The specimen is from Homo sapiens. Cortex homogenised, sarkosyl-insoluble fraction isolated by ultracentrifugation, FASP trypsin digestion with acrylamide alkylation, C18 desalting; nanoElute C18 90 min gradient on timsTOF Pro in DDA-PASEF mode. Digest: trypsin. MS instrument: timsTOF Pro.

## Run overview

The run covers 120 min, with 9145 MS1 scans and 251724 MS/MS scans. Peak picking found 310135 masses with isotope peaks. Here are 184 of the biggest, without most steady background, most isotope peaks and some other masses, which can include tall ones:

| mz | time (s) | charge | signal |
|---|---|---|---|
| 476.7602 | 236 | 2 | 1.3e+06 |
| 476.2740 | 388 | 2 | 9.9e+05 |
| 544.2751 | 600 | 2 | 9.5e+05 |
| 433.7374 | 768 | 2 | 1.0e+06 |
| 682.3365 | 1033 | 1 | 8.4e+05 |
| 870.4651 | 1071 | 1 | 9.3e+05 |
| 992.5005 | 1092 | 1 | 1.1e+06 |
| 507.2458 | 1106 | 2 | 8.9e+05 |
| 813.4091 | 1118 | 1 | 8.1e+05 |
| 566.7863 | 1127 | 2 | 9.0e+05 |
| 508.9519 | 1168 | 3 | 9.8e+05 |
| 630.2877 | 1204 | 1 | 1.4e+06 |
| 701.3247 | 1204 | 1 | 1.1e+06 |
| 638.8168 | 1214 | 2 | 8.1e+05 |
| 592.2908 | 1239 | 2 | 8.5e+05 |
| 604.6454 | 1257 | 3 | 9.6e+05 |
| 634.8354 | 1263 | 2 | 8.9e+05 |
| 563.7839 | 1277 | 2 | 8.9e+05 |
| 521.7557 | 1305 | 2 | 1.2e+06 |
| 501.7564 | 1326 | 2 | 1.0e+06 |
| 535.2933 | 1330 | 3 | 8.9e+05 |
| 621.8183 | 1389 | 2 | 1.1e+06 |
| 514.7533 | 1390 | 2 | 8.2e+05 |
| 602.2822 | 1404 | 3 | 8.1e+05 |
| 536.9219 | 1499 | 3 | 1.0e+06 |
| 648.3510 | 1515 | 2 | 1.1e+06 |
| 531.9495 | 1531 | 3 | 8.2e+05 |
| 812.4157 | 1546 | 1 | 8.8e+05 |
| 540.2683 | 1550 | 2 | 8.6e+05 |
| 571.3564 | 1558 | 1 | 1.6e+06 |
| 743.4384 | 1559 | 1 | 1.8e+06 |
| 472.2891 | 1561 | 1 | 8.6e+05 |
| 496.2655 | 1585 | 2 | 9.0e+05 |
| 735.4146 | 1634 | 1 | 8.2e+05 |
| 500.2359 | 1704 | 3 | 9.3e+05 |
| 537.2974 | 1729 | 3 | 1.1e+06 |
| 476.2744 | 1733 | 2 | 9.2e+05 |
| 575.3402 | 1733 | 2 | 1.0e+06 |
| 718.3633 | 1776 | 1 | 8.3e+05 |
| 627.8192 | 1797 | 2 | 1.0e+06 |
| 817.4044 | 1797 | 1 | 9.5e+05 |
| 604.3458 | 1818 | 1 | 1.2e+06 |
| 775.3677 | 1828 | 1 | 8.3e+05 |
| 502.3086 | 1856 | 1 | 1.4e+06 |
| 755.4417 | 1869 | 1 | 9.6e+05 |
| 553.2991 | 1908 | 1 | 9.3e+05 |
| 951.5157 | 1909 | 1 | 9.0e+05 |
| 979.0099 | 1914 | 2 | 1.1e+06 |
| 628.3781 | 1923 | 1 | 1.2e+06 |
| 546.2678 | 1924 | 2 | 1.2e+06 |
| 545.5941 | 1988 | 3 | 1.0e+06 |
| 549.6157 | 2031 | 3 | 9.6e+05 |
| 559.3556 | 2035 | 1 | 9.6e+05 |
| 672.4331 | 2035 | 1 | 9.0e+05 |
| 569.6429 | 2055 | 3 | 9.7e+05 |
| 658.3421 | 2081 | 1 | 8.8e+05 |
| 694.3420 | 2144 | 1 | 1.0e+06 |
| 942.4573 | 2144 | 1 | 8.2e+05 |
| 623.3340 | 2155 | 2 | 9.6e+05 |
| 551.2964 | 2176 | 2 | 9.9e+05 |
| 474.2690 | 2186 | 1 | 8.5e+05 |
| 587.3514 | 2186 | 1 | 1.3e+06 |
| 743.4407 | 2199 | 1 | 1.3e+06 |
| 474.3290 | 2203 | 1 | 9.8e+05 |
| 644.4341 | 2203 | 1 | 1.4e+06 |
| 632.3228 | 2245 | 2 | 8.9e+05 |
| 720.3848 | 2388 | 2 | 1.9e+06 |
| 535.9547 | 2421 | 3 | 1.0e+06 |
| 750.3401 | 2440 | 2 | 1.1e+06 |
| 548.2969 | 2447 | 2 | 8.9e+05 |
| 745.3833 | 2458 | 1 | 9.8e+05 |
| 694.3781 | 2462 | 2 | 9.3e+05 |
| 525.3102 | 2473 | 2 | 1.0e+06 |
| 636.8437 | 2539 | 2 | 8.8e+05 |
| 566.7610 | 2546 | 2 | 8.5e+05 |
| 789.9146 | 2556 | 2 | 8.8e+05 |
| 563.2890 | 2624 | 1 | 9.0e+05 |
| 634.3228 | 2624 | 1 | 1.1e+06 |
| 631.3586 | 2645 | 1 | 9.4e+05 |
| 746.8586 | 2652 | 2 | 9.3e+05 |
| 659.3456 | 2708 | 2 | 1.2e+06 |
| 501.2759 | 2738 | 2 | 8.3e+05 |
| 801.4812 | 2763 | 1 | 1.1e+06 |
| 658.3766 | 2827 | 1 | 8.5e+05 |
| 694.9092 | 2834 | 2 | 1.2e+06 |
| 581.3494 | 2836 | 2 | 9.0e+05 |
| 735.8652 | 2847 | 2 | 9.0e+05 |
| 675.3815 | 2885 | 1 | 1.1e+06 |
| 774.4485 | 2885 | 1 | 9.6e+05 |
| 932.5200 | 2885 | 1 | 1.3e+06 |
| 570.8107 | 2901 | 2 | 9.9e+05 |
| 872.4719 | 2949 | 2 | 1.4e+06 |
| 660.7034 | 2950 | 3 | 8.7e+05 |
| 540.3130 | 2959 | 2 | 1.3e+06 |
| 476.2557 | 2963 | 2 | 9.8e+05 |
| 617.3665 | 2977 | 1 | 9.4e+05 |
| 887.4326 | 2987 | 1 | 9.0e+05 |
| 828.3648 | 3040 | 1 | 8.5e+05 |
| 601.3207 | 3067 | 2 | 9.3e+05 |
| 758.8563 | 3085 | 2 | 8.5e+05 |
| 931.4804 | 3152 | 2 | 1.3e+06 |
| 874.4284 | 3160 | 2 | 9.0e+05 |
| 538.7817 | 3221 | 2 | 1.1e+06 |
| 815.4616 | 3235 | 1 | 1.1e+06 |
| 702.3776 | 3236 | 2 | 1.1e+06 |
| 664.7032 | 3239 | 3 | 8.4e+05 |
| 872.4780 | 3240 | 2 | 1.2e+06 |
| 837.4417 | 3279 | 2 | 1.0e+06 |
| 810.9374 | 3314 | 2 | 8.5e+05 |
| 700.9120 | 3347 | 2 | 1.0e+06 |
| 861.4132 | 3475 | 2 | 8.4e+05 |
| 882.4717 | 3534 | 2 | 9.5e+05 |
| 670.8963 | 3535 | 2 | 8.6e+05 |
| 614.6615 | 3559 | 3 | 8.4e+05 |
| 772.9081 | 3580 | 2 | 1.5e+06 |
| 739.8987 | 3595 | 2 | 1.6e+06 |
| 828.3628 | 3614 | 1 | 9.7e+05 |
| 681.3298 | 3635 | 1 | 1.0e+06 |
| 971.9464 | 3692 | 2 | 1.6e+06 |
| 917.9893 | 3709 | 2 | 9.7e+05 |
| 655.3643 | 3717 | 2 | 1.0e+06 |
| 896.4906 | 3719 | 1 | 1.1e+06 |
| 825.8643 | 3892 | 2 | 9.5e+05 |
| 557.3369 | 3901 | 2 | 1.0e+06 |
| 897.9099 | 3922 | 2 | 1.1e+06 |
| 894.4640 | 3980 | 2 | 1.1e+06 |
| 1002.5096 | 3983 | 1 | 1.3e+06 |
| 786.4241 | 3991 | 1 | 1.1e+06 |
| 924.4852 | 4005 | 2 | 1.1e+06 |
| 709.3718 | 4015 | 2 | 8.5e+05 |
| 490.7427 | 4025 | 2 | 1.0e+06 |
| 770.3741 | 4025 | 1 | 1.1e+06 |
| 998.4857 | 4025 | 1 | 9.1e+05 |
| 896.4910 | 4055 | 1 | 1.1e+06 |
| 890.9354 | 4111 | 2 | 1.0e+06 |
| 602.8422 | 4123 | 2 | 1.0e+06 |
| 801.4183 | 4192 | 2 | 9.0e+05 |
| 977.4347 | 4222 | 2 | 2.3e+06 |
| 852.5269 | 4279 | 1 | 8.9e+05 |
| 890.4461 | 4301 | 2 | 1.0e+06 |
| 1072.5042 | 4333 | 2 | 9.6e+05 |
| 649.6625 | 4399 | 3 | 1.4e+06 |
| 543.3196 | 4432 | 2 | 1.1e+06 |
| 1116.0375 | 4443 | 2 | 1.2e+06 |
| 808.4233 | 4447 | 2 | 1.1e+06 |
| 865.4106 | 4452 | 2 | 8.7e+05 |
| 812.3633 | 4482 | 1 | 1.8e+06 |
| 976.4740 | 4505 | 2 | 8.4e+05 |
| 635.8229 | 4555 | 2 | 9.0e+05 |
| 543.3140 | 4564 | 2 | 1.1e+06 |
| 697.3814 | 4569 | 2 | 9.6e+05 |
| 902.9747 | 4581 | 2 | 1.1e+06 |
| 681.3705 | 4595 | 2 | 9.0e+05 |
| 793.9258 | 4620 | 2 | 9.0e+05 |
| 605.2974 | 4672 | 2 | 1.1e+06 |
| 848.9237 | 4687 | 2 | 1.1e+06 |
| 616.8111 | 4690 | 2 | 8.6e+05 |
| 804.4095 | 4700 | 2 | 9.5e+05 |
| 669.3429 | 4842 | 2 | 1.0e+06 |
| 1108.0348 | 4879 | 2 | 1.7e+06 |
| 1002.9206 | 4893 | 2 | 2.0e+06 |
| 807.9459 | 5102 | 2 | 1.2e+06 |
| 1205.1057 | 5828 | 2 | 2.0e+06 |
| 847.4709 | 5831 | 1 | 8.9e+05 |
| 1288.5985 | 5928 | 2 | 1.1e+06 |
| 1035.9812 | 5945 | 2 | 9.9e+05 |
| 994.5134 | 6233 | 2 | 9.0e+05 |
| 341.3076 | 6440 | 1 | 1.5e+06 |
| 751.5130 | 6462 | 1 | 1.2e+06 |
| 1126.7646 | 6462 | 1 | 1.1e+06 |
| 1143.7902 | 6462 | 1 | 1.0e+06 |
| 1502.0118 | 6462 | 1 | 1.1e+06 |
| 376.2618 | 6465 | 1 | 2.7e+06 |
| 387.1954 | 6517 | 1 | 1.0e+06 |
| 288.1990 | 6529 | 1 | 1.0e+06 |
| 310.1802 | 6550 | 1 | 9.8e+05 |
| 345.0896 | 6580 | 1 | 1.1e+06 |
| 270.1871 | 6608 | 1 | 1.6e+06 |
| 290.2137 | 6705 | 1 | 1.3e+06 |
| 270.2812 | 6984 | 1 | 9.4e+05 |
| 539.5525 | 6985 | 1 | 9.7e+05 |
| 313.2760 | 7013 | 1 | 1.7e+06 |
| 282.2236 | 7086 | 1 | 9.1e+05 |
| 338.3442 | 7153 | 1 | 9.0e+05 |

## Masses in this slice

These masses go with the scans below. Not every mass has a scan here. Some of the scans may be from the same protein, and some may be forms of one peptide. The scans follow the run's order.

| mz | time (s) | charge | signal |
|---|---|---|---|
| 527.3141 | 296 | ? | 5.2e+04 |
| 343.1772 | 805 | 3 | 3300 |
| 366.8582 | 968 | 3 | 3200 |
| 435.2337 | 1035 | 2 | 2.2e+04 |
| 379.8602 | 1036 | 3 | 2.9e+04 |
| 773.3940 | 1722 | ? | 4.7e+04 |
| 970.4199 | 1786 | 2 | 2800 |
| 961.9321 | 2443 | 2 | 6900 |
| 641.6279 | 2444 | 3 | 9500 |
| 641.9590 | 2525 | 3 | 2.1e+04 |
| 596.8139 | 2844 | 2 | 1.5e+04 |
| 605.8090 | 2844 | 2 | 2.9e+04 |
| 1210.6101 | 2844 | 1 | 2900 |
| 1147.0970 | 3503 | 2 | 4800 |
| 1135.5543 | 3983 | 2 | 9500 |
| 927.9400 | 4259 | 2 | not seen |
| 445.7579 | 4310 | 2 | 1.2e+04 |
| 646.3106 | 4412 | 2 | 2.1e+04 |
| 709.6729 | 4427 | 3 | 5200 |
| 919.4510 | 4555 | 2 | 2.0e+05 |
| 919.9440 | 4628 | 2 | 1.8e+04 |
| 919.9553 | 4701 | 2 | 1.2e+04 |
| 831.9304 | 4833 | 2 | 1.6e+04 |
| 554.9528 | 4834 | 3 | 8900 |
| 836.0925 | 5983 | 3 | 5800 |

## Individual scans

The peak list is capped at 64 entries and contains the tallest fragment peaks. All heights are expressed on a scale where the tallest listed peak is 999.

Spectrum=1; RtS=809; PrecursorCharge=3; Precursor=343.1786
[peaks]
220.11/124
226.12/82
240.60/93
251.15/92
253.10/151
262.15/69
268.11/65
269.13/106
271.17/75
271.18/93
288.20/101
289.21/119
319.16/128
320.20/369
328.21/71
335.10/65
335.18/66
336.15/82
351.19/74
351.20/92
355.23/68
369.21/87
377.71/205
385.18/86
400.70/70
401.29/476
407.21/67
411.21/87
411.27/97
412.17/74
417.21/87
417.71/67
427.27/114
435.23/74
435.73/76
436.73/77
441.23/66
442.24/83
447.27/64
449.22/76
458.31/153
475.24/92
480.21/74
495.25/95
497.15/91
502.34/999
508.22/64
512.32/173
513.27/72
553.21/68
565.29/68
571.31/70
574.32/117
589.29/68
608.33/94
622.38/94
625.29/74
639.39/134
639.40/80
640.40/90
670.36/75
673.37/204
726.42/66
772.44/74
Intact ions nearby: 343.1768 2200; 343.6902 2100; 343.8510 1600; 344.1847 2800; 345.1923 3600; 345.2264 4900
Suggested sequence: GTDDHTLIR (99%)
Identified fragments:
y4 502.34
y3 401.29
y5 2+ 320.20
y6 2+ 377.71
y2 288.20
y2-NH3 271.18
y5 639.40
y7 2+ isotope 435.73
y7 2+ 435.23

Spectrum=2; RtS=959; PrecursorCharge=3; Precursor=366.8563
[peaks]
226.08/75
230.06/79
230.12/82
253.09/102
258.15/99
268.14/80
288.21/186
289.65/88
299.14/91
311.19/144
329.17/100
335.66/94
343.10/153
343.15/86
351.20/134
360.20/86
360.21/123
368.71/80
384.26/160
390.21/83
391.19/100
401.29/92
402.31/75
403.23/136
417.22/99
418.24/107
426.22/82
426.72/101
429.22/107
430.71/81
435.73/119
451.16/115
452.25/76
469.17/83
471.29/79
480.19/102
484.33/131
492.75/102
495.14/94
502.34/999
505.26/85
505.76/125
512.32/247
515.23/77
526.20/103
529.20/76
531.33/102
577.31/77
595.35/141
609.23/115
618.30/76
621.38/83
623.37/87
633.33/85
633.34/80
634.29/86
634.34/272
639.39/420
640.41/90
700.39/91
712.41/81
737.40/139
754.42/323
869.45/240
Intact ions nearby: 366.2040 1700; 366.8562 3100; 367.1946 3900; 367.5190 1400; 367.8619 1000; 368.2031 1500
Against scan 1, the neutral mass is about 71.03 Da heavier. Recurring here: that scan's y2, y3, y4 and y5.
Suggested sequence: AGTDDHTLIR (99%)
Identified fragments:
y4 502.34
y5 639.39
y6 754.42
y7 869.45
y2 288.21
y3-NH3 384.26
y5-H2O 2+ 311.19
y6-NH3 737.40
y4-H2O 484.33
internal-DH 253.09
y7-NH3 2+ 426.72
y3 401.29
y9-H2O 2+ 505.26
y5-H2O 621.38
internal-TDDH 469.17
b3 230.12
y7-H2O 2+ 426.22
y6-H2O 2+ 368.71

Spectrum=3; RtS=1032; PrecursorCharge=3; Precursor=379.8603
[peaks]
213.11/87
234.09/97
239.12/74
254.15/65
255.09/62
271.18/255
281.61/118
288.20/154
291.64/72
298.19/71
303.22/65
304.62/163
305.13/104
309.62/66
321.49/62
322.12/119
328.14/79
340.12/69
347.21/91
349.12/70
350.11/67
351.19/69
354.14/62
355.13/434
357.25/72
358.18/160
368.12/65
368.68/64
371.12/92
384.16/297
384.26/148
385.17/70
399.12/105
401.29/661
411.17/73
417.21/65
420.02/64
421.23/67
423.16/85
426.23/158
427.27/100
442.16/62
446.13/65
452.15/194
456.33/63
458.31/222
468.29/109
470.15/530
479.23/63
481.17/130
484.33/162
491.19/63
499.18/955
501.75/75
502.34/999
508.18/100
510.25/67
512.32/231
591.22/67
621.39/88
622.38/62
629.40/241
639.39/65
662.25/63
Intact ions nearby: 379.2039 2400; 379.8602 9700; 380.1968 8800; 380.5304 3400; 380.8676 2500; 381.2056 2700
Suggested sequence: GAGTDD[-18.0106]HTLIR (45%) or GAGTD[-18.0106]DHTLIR (30%) or GAGTDDHT[-18.0106]LIR (10%)
Positional isomers that this scan does not fully resolve.
Identified fragments for the first candidate:
y4 502.34
b6 499.18
y3 401.29
b5-H2O 384.16
y2-NH3 271.18
y4-H2O 484.33
y7 2+ 426.23
y2 288.20
y3-NH3 384.26
b6-H2O 481.17
internal-GTDD[-18.0106] 371.12
y5-H2O 621.39
internal-HT 239.12
b7-H2O 2+ 309.62
y7-H2O 2+ 417.21
y5 639.39

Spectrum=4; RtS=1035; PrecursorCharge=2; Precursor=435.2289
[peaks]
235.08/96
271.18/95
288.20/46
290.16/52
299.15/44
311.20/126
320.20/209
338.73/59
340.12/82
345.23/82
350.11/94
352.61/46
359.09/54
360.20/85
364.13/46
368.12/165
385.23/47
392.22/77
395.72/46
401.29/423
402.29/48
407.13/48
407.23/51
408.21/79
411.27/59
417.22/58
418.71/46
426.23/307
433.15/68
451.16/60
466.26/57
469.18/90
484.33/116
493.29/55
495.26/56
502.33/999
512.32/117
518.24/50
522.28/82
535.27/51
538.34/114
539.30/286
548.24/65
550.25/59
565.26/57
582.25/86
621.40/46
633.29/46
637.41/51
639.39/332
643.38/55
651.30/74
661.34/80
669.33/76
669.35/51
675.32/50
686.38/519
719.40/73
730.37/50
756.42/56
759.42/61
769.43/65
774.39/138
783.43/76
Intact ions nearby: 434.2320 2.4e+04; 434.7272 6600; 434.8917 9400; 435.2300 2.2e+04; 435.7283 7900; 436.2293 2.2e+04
Against scan 1, the neutral mass is about 158.07 Da lighter. Shared peaks include scan 1's y2, y3, y4, y5 and y5 2+.
Suggested sequence: DDHTLIR (90%)
Identified fragments:
y4 502.33
y3 401.29
y5 639.39
parent-H2O 2+ 426.23
y5 2+ 320.20
b3 368.12
y2-NH3 271.18
b3-H2O 350.11
b5 582.25
a3 340.12
y2 288.20

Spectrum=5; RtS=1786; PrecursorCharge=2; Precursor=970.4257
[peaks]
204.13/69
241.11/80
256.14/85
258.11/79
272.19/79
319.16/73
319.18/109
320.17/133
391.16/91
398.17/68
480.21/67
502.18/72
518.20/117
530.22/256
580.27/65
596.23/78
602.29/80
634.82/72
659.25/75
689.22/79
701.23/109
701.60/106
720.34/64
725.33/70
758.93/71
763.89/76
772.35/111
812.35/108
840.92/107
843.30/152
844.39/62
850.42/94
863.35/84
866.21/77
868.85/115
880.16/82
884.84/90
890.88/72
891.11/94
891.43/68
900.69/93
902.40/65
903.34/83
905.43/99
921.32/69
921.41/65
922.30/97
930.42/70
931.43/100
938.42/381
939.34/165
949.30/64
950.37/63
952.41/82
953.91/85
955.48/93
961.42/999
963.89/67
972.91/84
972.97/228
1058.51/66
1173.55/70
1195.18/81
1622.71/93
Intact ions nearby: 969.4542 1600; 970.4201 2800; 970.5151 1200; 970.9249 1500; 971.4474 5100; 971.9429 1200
Suggested sequence: EREDEIATM[+15.9949]EC[+71.0371]INN[+0.9840]GK (60%)
Identified fragments:
parent-H2O 2+ 961.42
b4 530.22
b14 2+ 868.85
b6 772.35
y3 319.16
y2 204.13
b3-NH3 398.17
y6 720.34

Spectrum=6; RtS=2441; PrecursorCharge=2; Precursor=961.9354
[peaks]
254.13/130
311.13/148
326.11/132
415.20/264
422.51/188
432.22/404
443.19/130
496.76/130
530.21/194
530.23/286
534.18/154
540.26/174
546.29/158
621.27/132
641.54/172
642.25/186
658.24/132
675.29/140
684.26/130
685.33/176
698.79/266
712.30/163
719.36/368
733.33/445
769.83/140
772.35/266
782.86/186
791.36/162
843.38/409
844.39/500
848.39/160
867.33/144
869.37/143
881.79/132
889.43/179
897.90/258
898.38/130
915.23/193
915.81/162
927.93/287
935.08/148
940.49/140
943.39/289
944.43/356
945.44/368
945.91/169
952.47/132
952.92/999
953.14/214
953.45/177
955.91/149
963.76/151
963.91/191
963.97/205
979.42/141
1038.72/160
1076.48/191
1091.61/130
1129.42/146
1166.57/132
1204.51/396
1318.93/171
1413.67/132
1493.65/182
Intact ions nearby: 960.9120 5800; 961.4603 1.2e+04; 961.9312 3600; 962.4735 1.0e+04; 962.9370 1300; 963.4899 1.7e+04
Suggested sequence: EREDEIATMEC[+71.0371]INNGK (98%)
Identified fragments:
parent-H2O 2+ 952.92
b7 843.38
y4 432.22
b10 1204.51
y6 719.36
b8 isotope 945.44
b8 944.43
b4 530.23
b6 772.35
b3 415.20
y7 848.39
y8 979.42

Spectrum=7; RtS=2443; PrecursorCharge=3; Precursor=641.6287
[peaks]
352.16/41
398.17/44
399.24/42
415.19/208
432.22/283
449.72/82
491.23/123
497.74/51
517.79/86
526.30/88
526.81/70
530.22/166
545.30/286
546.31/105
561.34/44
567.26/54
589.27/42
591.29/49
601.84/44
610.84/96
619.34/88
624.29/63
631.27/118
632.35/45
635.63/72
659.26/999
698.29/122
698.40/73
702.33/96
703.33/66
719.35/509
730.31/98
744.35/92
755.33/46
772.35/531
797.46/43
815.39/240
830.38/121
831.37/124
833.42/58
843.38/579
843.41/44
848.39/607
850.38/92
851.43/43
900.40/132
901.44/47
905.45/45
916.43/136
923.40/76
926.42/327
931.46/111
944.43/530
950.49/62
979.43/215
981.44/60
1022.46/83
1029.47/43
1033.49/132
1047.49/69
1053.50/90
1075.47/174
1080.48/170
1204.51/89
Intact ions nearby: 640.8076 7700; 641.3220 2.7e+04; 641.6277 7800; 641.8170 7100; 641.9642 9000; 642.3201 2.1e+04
Same neutral mass as scan 6, in a different charge state and at about the same time. Recurring here: scan 6's b6, b7, b8, b10, y4, y6, y7 and y8.
Suggested sequence: EREDEIATMEC[+71.0371]INNGK (98%)
Identified fragments:
b5 659.26
y7 848.39
b7 843.38
b6 772.35
b8 944.43
y6 719.35
b8-H2O 926.42
y5 545.30
y4 432.22
a7 815.39
y8 979.43
b3 415.19
b9 1075.47
y9 1080.48
b4 530.22
a8 916.43
y7-NH3 831.37
y7-H2O 830.38
a5 631.27
y6-NH3 702.33
a6 744.35
b10 1204.51
parent-H2O 3+ 635.63
a9 1047.49
y11-NH3 2+ 624.29
y10-H2O 2+ 567.26
b6-NH3 755.33
b3-NH3 398.17

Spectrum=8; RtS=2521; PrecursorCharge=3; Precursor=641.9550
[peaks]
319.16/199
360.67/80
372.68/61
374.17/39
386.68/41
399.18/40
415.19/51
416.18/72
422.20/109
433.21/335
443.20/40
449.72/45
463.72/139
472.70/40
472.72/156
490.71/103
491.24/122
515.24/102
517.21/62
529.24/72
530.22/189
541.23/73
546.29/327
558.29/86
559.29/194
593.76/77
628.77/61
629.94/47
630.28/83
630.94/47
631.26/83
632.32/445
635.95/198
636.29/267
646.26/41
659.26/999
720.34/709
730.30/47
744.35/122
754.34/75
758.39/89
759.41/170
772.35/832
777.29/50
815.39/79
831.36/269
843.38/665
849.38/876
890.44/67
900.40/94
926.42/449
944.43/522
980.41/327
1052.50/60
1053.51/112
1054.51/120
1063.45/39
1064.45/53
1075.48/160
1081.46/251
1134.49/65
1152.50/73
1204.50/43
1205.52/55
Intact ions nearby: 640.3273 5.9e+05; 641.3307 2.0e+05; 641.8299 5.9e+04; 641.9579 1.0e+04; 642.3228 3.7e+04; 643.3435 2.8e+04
Against scan 7, this peptide measures about 0.98 Da heavier. Recurring here: that scan's b3, b4, b5, b6, b7, b8, b9 and b10. Moved by the same mass: scan 7's y4 to 433.21, y5 to 546.29, y6 to 720.34, y7 to 849.38, y8 to 980.41.
Suggested sequence: EREDEIATMEC[+71.0371]INN[+0.9840]GK (95%)
Identified fragments:
b5 659.26
y7 849.38
b6 772.35
y6 720.34
b7 843.38
b8 944.43
b8-H2O 926.42
y4 433.21
y5 546.29
y8 980.41
y7-H2O 831.36
parent-NH3 3+ 636.29
y9 1081.46
y3 319.16
parent-H2O 3+ 635.95
b4 530.22
b9 1075.48
b8 2+ 472.72
b8-H2O 2+ 463.72
a6 744.35
b7 2+ 422.20
y8 2+ 490.71
a5 631.26
y6 2+ 360.67
a7 815.39
b10-H2O 2+ 593.76
b6-H2O 754.34
y10 1152.50
y9 2+ 541.23
y4-NH3 416.18
b9-H2O 2+ 529.24
y10-H2O 1134.49
internal-C[+71.0371]INN[+0.9840] 517.21
b10 isotope 1205.52
y9-NH3 1064.45
b3 415.19
b10 1204.50
b6 2+ 386.68
y9-H2O 1063.45

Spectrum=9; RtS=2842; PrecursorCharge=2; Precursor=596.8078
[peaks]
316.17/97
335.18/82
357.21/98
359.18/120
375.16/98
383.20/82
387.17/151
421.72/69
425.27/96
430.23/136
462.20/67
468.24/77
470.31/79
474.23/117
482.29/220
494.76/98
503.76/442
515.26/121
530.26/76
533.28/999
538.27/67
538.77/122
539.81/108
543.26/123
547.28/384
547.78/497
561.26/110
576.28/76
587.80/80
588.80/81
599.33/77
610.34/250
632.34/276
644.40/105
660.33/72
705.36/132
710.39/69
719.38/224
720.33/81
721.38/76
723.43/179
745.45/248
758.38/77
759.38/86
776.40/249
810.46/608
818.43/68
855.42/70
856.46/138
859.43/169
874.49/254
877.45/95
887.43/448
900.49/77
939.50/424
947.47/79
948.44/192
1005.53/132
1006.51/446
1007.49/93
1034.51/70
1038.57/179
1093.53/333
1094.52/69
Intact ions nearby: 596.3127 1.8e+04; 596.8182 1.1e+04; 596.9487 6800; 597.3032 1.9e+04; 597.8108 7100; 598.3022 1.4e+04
Suggested sequence: VSFT[-18.0106]GSVPTGMK (85%)
Identified fragments:
y5 533.28
y11 2+ isotope 547.78
y10 1006.51
y10 2+ 503.76
y11 2+ 547.28
y11 1093.53
y6 632.34
y8 776.40
y7 719.38
y9 859.43
internal-PTGM 387.17
y9 2+ 430.23
b6-H2O 543.26
y5-H2O 515.26
b5 474.23
b6 561.26
y10-H2O 2+ 494.76
y8-NH3 759.38
y3 335.18
parent-H2O 2+ 587.80
y8-H2O 758.38
b7 660.33
y11-H2O 2+ 538.27

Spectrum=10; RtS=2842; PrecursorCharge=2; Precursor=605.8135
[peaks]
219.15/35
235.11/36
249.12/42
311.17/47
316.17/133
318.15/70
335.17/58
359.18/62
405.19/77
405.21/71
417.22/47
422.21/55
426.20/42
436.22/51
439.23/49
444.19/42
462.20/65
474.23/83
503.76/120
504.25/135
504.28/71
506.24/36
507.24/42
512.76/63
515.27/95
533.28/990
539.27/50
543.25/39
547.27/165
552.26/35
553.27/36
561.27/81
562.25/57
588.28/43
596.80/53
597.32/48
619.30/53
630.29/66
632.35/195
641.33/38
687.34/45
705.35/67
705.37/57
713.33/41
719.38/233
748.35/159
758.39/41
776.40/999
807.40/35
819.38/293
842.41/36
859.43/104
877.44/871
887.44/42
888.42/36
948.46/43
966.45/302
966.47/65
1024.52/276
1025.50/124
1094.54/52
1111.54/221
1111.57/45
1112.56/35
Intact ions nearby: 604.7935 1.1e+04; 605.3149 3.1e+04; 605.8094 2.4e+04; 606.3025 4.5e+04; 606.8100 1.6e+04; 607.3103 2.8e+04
Relative to scan 9, this peptide measures about 18.01 Da heavier. The peaks in common include that scan's y3, y5, y6, y7 and y8. Shifted by that mass, divided by the ion's charge: scan 9's y9 to 877.44, y9 2+ to 439.23, y10 to 1024.52, y10 2+ to 512.76, y11 to 1111.54.
Suggested sequence: VSFTGSVPTGMK (99%)
Identified fragments:
y8 776.40
y5 533.28
y9 877.44
y10 1024.52
y7 719.38
y11 1111.54
y6 632.35
y11-H2O 2+ 547.27
y10-NH3 2+ 504.25
b3-H2O 316.17
y10-H2O 2+ 503.76
y9-H2O 859.43
y5-H2O 515.27
b5-H2O 474.23
b6-H2O 561.27
y3-NH3 318.15
y10 2+ 512.76
y3 335.17
parent-H2O 2+ 596.80
y4 436.22
y9 2+ 439.23
b4-H2O 417.22
internal-FT 249.12
y8-H2O 758.39
internal-SF 235.11

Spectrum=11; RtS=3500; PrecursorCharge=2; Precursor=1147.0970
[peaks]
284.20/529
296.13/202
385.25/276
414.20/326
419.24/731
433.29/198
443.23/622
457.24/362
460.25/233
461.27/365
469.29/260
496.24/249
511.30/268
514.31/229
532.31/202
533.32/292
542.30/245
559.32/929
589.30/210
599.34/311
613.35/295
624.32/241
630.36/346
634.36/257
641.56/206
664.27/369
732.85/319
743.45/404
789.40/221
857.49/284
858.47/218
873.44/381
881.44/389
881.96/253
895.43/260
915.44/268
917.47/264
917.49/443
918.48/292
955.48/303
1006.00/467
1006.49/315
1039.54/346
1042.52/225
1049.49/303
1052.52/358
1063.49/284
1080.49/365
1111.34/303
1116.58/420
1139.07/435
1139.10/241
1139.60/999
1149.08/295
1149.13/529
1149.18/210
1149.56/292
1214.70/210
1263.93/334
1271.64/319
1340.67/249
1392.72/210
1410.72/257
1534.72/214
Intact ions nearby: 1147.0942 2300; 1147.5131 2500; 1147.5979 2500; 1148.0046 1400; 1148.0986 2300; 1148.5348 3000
Suggested sequence: VIATFTC[+71.0371]SGEKEVNLAVQNAK (90%)
Identified fragments:
y5 559.32
y4-NH3 443.23
b3 284.20
y7 743.45
y16 2+ 881.44
b10 1080.49
y6 630.36
y8 857.49
b4 385.25
b17 2+ 917.47
y5-NH3 542.30
y4 460.25
b5-H2O 514.31
b7-H2O 789.40
b5 532.31

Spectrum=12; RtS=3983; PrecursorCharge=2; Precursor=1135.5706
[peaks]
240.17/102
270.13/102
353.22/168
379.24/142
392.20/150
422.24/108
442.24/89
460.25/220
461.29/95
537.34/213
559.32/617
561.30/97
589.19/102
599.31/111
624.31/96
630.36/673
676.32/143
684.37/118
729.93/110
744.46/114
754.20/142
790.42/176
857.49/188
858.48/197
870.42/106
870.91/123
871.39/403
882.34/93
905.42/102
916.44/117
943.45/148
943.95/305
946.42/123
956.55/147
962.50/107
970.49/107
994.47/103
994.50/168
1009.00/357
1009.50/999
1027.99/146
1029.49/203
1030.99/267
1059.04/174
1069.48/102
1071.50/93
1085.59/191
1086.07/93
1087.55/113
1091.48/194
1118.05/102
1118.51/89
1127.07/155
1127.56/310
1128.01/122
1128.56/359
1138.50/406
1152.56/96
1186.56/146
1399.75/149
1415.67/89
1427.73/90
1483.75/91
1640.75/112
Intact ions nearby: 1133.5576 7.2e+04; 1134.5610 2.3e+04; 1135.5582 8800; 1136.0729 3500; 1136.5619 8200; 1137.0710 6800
Suggested sequence: VIATFTC[+47.9847]SGEKEVNLAVQNAK (35%)
Identified fragments:
y6 630.36
y5 559.32
b8 871.39
parent-NH3 2+ isotope 1127.56
y17 2+ isotope 943.95
y4 460.25
y19 2+ 1029.49
y10 1085.59
y8 857.49
parent-NH3 2+ 1127.07
y13 1399.75
y17 2+ 943.45
y9 956.55
y4-H2O 442.24

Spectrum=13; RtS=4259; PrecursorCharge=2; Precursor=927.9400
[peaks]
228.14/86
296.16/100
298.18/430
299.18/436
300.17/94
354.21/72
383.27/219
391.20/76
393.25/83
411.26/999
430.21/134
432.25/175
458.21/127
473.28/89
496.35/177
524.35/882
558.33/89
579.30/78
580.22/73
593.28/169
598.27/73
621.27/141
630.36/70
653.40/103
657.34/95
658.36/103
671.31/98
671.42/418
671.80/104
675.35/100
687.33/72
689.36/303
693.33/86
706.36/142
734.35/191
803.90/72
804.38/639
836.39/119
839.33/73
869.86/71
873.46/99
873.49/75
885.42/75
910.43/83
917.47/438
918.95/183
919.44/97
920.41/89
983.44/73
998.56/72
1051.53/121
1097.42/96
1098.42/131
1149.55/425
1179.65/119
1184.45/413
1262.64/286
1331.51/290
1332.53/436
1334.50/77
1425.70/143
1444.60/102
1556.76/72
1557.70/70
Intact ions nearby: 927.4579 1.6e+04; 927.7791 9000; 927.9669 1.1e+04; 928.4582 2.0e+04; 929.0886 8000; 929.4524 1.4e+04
Suggested sequence: SPLIIFSDC[+71.0371]DM[+15.9949]NN[+0.9840]AVK (70%) or SPLIIFSDC[+71.0371]DM[+15.9949]N[+0.9840]NAVK (5%)
Positional isomers that this scan does not fully resolve.
Identified fragments for the first candidate:
b4 411.26
b5 524.35
y11 isotope 1332.53
b3 298.18
b6 671.42
y10 1184.45
y11 1331.51
a4 383.27
a5 496.35
y4 432.25
b6-H2O 653.40
y12 1444.60
b8 873.46
parent-NH3 2+ 919.44
y9 1097.42
y6 693.33
b4-H2O 393.25
y13 1557.70

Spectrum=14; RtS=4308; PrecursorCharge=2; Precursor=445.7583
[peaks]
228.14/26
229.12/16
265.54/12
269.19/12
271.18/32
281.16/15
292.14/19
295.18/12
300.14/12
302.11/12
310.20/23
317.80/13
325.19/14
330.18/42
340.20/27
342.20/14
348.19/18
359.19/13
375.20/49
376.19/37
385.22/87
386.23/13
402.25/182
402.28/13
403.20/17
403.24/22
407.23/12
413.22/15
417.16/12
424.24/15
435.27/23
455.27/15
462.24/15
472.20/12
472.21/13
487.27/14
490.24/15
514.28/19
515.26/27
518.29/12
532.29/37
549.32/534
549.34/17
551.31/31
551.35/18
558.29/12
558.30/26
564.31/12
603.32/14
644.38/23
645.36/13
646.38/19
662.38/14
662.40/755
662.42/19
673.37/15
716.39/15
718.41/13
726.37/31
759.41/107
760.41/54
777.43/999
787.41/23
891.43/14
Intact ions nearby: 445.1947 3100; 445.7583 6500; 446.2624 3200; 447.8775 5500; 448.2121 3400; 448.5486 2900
Suggested sequence: IDLFNIR (99%)
Identified fragments:
y6 777.43
y5 662.40
y4 549.32
y3 402.25
y6-H2O 759.41
y3-NH3 385.22
y6-NH3 760.41
internal-LFN 375.20
y4-NH3 532.29
internal-DLF 376.19
y2-NH3 271.18
internal-NI 228.14
b2 229.12
b5 603.32
b3 342.20

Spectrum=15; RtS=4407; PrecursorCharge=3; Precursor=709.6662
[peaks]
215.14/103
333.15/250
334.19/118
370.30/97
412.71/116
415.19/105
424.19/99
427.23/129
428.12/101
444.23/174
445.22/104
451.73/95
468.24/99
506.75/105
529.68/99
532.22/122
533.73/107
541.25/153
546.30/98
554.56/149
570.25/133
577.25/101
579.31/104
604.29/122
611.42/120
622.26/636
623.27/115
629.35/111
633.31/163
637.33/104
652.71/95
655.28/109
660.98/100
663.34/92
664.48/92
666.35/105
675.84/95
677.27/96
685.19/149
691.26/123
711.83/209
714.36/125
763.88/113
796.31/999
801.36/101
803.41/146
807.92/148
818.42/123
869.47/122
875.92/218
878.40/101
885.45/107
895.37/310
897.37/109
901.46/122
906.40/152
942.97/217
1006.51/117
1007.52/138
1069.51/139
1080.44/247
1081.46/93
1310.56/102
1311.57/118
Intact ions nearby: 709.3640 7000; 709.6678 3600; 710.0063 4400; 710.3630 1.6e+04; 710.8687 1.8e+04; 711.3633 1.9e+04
Suggested sequence: GALMANFLTQGQVC[+71.0371]C[+71.0371]N[+0.9840]GTR (85%)
Identified fragments:
y6 796.31
y5 622.26
y7 895.37
internal-ANF 333.15
y12 2+ 711.83
b5 444.23
b6-NH3 541.25
b8 818.42
y9-NH3 2+ 532.22
b9-H2O 901.46
y11 2+ 655.28
internal-TQGQ 415.19

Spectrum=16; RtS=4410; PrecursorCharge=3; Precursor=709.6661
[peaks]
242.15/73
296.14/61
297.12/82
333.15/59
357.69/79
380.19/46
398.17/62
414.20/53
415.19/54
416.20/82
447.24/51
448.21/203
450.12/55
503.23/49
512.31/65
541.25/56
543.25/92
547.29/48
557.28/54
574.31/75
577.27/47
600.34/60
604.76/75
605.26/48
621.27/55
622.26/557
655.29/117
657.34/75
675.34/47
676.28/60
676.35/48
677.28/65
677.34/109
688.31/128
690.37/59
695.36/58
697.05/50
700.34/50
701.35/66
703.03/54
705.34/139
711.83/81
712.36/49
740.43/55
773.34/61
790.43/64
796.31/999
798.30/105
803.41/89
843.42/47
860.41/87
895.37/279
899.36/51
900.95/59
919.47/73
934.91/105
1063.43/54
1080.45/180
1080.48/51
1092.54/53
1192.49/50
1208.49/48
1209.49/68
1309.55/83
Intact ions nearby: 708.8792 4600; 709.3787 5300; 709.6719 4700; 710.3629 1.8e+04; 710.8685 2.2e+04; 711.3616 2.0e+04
The same precursor as scan 15 and at about the same time. Shared peaks include scan 15's y5, y6, y7, y11 2+ and y12 2+.
Suggested sequence: GALMANFLTQGQVC[+71.0371]C[+71.0371]N[+0.9840]GTR (90%)
Identified fragments:
y6 796.31
y5 622.26
y7 895.37
y4 448.21
y9 1080.45
b7 705.34
b7-NH3 688.31
y11 2+ 655.29
a7 677.34
y16-NH3 2+ 934.91
y11 1309.55
y12 2+ 711.83
y10 2+ 604.76
b9 919.47
b3 242.15
y10 isotope 1209.49
internal-ANF 333.15
b6-NH3 541.25
y9-NH3 1063.43
internal-TQGQ 415.19
y10 1208.49

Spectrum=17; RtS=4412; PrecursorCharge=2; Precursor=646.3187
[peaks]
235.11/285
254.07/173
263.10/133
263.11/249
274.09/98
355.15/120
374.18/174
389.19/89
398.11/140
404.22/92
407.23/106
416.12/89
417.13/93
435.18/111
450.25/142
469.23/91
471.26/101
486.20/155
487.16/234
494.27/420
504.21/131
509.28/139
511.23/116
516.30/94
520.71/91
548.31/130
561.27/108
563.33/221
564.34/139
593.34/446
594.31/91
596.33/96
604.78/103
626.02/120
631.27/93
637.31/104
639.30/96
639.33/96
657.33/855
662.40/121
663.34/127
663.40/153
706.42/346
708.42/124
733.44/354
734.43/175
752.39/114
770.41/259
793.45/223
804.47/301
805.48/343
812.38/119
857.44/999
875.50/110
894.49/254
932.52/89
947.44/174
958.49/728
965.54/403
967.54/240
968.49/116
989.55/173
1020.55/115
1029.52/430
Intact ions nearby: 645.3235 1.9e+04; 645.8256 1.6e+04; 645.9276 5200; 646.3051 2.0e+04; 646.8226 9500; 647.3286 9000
Suggested sequence: N[+0.9840]FATSLYSM[+15.9949]IK (98%)
Identified fragments:
y7 857.44
y5 657.33
y8 958.49
y9 1029.52
y4 494.27
y6-CH4SO 706.42
a2 235.11
y6 770.41
y8-CH4SO 894.49
b2 263.10
b5-H2O 504.21
y6-H2O 752.39
b4 435.18
y3 407.23
parent-H2O 2+ 637.31
y5-H2O 639.33

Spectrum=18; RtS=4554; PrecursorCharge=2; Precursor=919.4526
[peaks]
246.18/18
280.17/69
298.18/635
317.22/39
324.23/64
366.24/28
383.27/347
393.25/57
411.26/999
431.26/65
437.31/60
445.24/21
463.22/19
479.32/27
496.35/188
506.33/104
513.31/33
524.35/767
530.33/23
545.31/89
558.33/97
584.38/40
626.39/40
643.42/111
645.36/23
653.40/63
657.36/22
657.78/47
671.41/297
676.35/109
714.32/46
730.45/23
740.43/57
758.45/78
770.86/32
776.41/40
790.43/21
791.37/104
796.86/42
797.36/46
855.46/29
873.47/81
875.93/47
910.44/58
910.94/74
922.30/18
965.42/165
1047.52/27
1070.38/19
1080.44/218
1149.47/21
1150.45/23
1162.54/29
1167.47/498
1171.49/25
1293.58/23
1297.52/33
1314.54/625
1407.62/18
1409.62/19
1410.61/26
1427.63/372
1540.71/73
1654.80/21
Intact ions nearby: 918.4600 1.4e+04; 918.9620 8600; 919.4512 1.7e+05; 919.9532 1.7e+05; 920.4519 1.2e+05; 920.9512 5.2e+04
Suggested sequence: SPLIIFSDC[+71.0371]DMNNAVK (99%)
Identified fragments:
b4 411.26
b5 524.35
b3 298.18
y11 1314.54
y10 1167.47
y12 1427.63
a4 383.27
b6 671.41
y9 1080.44
a5 496.35
y8 965.42
a6 643.42
y6 676.35
b5-H2O 506.33
y7 791.37
y5 545.31
b8 873.47
b7 758.45
parent-NH3 2+ 910.94
y13 1540.71
b3-H2O 280.17
y4 431.26
internal-PLI 324.23
b6-H2O 653.40
internal-PLII 437.31
parent-H2O 2+ 910.44
b7-H2O 740.43
b4-H2O 393.25
y11 2+ 657.78
y15 2+ 875.93
y12 2+ 714.32
internal-PLIIF 584.38
y3 317.22
y11-NH3 1297.52
y13 2+ 770.86
b10 1162.54
b8-H2O 855.46
b9 1047.52
y12-NH3 1410.61
y10-NH3 1150.45
b11 1293.58
a7 730.45
y10-H2O 1149.47
y12-H2O 1409.62
y2 246.18
b12 1407.62

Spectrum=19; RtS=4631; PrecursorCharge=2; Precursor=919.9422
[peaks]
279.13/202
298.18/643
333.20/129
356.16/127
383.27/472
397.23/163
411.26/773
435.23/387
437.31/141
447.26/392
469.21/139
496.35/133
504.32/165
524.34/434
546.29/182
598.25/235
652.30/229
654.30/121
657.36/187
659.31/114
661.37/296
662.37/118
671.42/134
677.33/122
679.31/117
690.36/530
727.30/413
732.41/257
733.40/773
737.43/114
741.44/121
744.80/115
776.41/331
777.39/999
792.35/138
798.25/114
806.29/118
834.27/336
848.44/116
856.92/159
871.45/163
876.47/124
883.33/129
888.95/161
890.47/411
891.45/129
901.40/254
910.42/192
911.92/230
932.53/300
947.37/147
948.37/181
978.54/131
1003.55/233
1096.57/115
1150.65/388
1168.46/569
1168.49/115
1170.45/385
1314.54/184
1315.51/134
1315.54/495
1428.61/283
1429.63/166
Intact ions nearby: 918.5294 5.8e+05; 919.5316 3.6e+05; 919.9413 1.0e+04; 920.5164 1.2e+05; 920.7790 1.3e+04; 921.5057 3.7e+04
Suggested sequence: SPLIIFSDC[+71.0371]DMNN[+0.9840]AVK (45%) or SPLIIFSDC[+71.0371]DMN[+0.9840]NAVK (40%)
Positional isomers that this scan does not fully resolve.
Identified fragments for the first candidate:
b4 411.26
b3 298.18
y10 1168.46
y11 1315.54
a4 383.27
b5 524.34
y12 1428.61
y5 546.29
internal-PLII 437.31
y7 792.35
b6 671.42
a5 496.35
y6 677.33

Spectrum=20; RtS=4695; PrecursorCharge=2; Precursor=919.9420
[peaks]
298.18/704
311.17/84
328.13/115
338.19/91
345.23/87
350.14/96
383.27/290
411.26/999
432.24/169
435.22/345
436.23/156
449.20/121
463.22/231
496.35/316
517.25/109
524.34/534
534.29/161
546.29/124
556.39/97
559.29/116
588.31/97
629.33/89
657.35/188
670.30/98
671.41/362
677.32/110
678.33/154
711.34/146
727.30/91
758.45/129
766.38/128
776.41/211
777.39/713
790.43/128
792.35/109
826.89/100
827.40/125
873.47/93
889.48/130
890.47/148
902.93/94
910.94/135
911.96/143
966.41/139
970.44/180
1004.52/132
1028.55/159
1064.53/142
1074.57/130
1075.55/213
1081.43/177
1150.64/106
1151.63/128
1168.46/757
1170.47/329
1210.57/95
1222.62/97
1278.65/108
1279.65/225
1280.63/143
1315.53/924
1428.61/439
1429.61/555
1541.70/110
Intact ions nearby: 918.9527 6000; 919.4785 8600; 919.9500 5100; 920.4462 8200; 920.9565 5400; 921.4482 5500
Against scan 18, this peptide measures about 0.98 Da heavier. The peaks in common include that scan's b3, b4, b5, b6, b7 and b8. Moved by the same mass: scan 18's y4 to 432.24, y5 to 546.29, y6 to 677.32, y7 to 792.35, y8 to 966.41.
Suggested sequence: SPLIIFSDC[+71.0371]DMNN[+0.9840]AVK (75%) or SPLIIFSDC[+71.0371]DMN[+0.9840]NAVK (15%)
Positional isomers that this scan does not fully resolve.
Identified fragments for the first candidate:
b4 411.26
y11 1315.53
y10 1168.46
b3 298.18
y12 isotope 1429.61
b5 524.34
y12 1428.61
b6 671.41
a5 496.35
a4 383.27
internal-IFSD 463.22
y9 1081.43
y4 432.24
y8 966.41
parent-H2O 2+ 910.94
b7 758.45
y5 546.29
y6 677.32
y13 1541.70
y7 792.35
b8 873.47

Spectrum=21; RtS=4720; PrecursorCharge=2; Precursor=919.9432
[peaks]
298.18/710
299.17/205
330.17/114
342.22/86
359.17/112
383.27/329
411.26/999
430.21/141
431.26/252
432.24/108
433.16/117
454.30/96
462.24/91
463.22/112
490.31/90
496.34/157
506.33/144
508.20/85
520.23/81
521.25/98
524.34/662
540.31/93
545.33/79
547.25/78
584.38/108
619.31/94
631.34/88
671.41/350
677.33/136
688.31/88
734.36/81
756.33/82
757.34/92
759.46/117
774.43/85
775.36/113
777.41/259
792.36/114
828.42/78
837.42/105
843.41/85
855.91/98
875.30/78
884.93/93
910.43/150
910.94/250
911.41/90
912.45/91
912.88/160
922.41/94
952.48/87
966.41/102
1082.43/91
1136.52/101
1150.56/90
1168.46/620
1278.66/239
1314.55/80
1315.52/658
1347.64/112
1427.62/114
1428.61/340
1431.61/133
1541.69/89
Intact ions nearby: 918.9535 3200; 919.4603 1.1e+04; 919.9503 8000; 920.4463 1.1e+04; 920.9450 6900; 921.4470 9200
Against scan 18, this peptide measures about 0.98 Da heavier. Shared peaks include that scan's b3, b4, b5, b6 and y4. Moved by the same mass: scan 18's y6 to 677.33, y7 to 792.36, y8 to 966.41, y10 to 1168.46, y11 to 1315.52.
Suggested sequence: SPLIIFSDC[+71.0371]DMN[+0.9840]NAVK (75%) or SPLIIFSDC[+71.0371]DMNN[+0.9840]AVK (20%)
Positional isomers that this scan does not fully resolve.
Identified fragments for the first candidate:
b4 411.26
b3 298.18
b5 524.34
y11 1315.52
y10 1168.46
b6 671.41
y12 1428.61
a4 383.27
y4 431.26
parent-H2O 2+ 910.94
b5-H2O 506.33
y6 677.33
y7 792.36
internal-IFSD 463.22
internal-PLIIF 584.38
y8 966.41
parent-NH3 2+ 911.41
y13 1541.69

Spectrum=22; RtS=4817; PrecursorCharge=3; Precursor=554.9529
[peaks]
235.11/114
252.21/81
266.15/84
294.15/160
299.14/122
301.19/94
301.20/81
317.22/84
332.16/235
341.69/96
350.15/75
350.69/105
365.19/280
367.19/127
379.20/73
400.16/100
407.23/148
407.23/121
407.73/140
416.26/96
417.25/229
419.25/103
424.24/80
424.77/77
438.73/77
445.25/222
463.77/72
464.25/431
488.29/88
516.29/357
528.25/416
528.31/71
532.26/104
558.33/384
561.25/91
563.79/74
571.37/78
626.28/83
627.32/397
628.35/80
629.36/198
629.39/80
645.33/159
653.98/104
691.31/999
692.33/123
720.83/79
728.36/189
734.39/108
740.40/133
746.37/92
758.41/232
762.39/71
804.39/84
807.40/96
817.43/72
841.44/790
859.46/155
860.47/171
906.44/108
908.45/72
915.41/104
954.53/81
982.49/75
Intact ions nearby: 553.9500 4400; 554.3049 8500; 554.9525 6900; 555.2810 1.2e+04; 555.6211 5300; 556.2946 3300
Suggested sequence: IPAYLAETLYYAM[+15.9949]K (98%)
Identified fragments:
y5 691.31
b8-H2O 841.44
y4-CH4SO 464.25
y4 528.25
y5-CH4SO 627.32
b5 558.33
y3 365.19
internal-PAY 332.16
b7 758.41
a4 417.25
b4 445.25
b6 629.36
y2 294.15
b8 859.46
b7-H2O 740.40
internal-AY 235.11
y3-CH4SO 301.19
y6 804.39
b9-H2O 954.53

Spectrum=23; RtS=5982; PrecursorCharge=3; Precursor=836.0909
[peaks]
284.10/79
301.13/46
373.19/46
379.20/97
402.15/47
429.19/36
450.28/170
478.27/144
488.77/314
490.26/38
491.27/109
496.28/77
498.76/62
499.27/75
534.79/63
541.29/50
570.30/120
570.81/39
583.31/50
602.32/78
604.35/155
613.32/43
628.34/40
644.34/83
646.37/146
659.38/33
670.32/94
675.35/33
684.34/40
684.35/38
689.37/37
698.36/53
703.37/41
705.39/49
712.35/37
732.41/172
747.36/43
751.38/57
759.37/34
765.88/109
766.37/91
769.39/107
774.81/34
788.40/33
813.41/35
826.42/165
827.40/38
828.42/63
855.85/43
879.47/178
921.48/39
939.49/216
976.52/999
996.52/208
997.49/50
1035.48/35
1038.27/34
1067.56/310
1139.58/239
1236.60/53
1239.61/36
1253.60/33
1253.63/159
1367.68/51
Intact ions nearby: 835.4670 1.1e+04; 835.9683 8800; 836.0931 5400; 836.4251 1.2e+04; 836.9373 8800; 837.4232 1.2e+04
Suggested sequence: EPLGVC[+71.0371]VGIGAWNYPFQIASWK (99%)
Identified fragments:
y8 976.52
y8 2+ 488.77
b11 1067.56
y9 1139.58
b9 939.49
b10 996.52
y7 879.47
y6 732.41
b8 826.42
b12 1253.63
y5 604.35
b5-H2O 478.27
y9 2+ 570.30
y4 491.27
b7 769.39
b4-H2O 379.20
b6 670.32
internal-PFQIAS 644.34
b5 496.28
b7-H2O 751.38
y10-NH3 1236.60
b13 1367.68
y17-NH3 2+ 997.49
internal-WN 301.13
internal-PFQ 373.19
y12-NH3 2+ 747.36
b9-H2O 921.48
internal-GAWN 429.19

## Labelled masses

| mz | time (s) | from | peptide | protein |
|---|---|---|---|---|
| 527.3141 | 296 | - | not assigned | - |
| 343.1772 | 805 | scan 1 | GTDDHTLIR | ANXA5 |
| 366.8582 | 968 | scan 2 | AGTDDHTLIR | ANXA5 |
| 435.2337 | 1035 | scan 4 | DDHTLIR | ANXA5 |
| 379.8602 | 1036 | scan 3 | GAGTDD[-18.0106]HTLIR (site uncertain) | ANXA5 |
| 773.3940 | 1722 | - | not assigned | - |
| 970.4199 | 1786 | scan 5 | EREDEIATM[+15.9949]EC[+71.0371]INN[+0.9840]GK (uncertain) | ALDH9A1, if the peptide is right |
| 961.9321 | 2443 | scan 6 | EREDEIATMEC[+71.0371]INNGK | ALDH9A1 |
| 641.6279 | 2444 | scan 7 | EREDEIATMEC[+71.0371]INNGK | ALDH9A1 |
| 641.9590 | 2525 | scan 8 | EREDEIATMEC[+71.0371]INN[+0.9840]GK | ALDH9A1 |
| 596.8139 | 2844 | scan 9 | VSFT[-18.0106]GSVPTGMK | ALDH9A1 |
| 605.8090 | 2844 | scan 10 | VSFTGSVPTGMK | ALDH9A1 |
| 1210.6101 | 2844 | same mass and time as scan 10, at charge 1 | VSFTGSVPTGMK | ALDH9A1 |
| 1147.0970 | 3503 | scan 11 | VIATFTC[+71.0371]SGEKEVNLAVQNAK | ALDH9A1 |
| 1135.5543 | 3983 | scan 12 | VIATFTC[+47.9847]SGEKEVNLAVQNAK (only a guess) | ALDH9A1, if the peptide is right |
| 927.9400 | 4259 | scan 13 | SPLIIFSDC[+71.0371]DM[+15.9949]NN[+0.9840]AVK (uncertain) | ALDH9A1, if the peptide is right |
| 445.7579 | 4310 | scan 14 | IDLFNIR | ANXA5 |
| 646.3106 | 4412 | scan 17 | N[+0.9840]FATSLYSM[+15.9949]IK | ANXA5 |
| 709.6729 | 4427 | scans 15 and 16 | GALMANFLTQGQVC[+71.0371]C[+71.0371]N[+0.9840]GTR | ALDH9A1 |
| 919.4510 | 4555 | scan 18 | SPLIIFSDC[+71.0371]DMNNAVK | ALDH9A1 |
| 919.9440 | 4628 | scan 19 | SPLIIFSDC[+71.0371]DMNN[+0.9840]AVK (site uncertain) | ALDH9A1 |
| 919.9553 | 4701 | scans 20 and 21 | SPLIIFSDC[+71.0371]DMNN[+0.9840]AVK (site uncertain) | ALDH9A1 |
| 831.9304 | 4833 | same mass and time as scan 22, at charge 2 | IPAYLAETLYYAM[+15.9949]K | ANXA5 |
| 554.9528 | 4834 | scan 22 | IPAYLAETLYYAM[+15.9949]K | ANXA5 |
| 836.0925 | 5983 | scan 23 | EPLGVC[+71.0371]VGIGAWNYPFQIASWK | ALDH9A1 |

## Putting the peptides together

- Scans 1, 2, 3, 4, 14, 17 and 22: 7 peptides of Annexin A5 (ANXA5, P08758). These scans cover residues 247-271, 279-285 and 291-301 of its 320 residues.
- Scans 6, 7, 8, 9, 10, 11, 15, 16, 18, 19, 20, 21 and 23: 6 peptides of 4-trimethylaminobutyraldehyde dehydrogenase (ALDH9A1, P49189). These scans cover residues 39-59, 86-101, 145-166, 228-239 and 259-293 of its 494 residues. Scans 5, 12 and 13 may belong here too.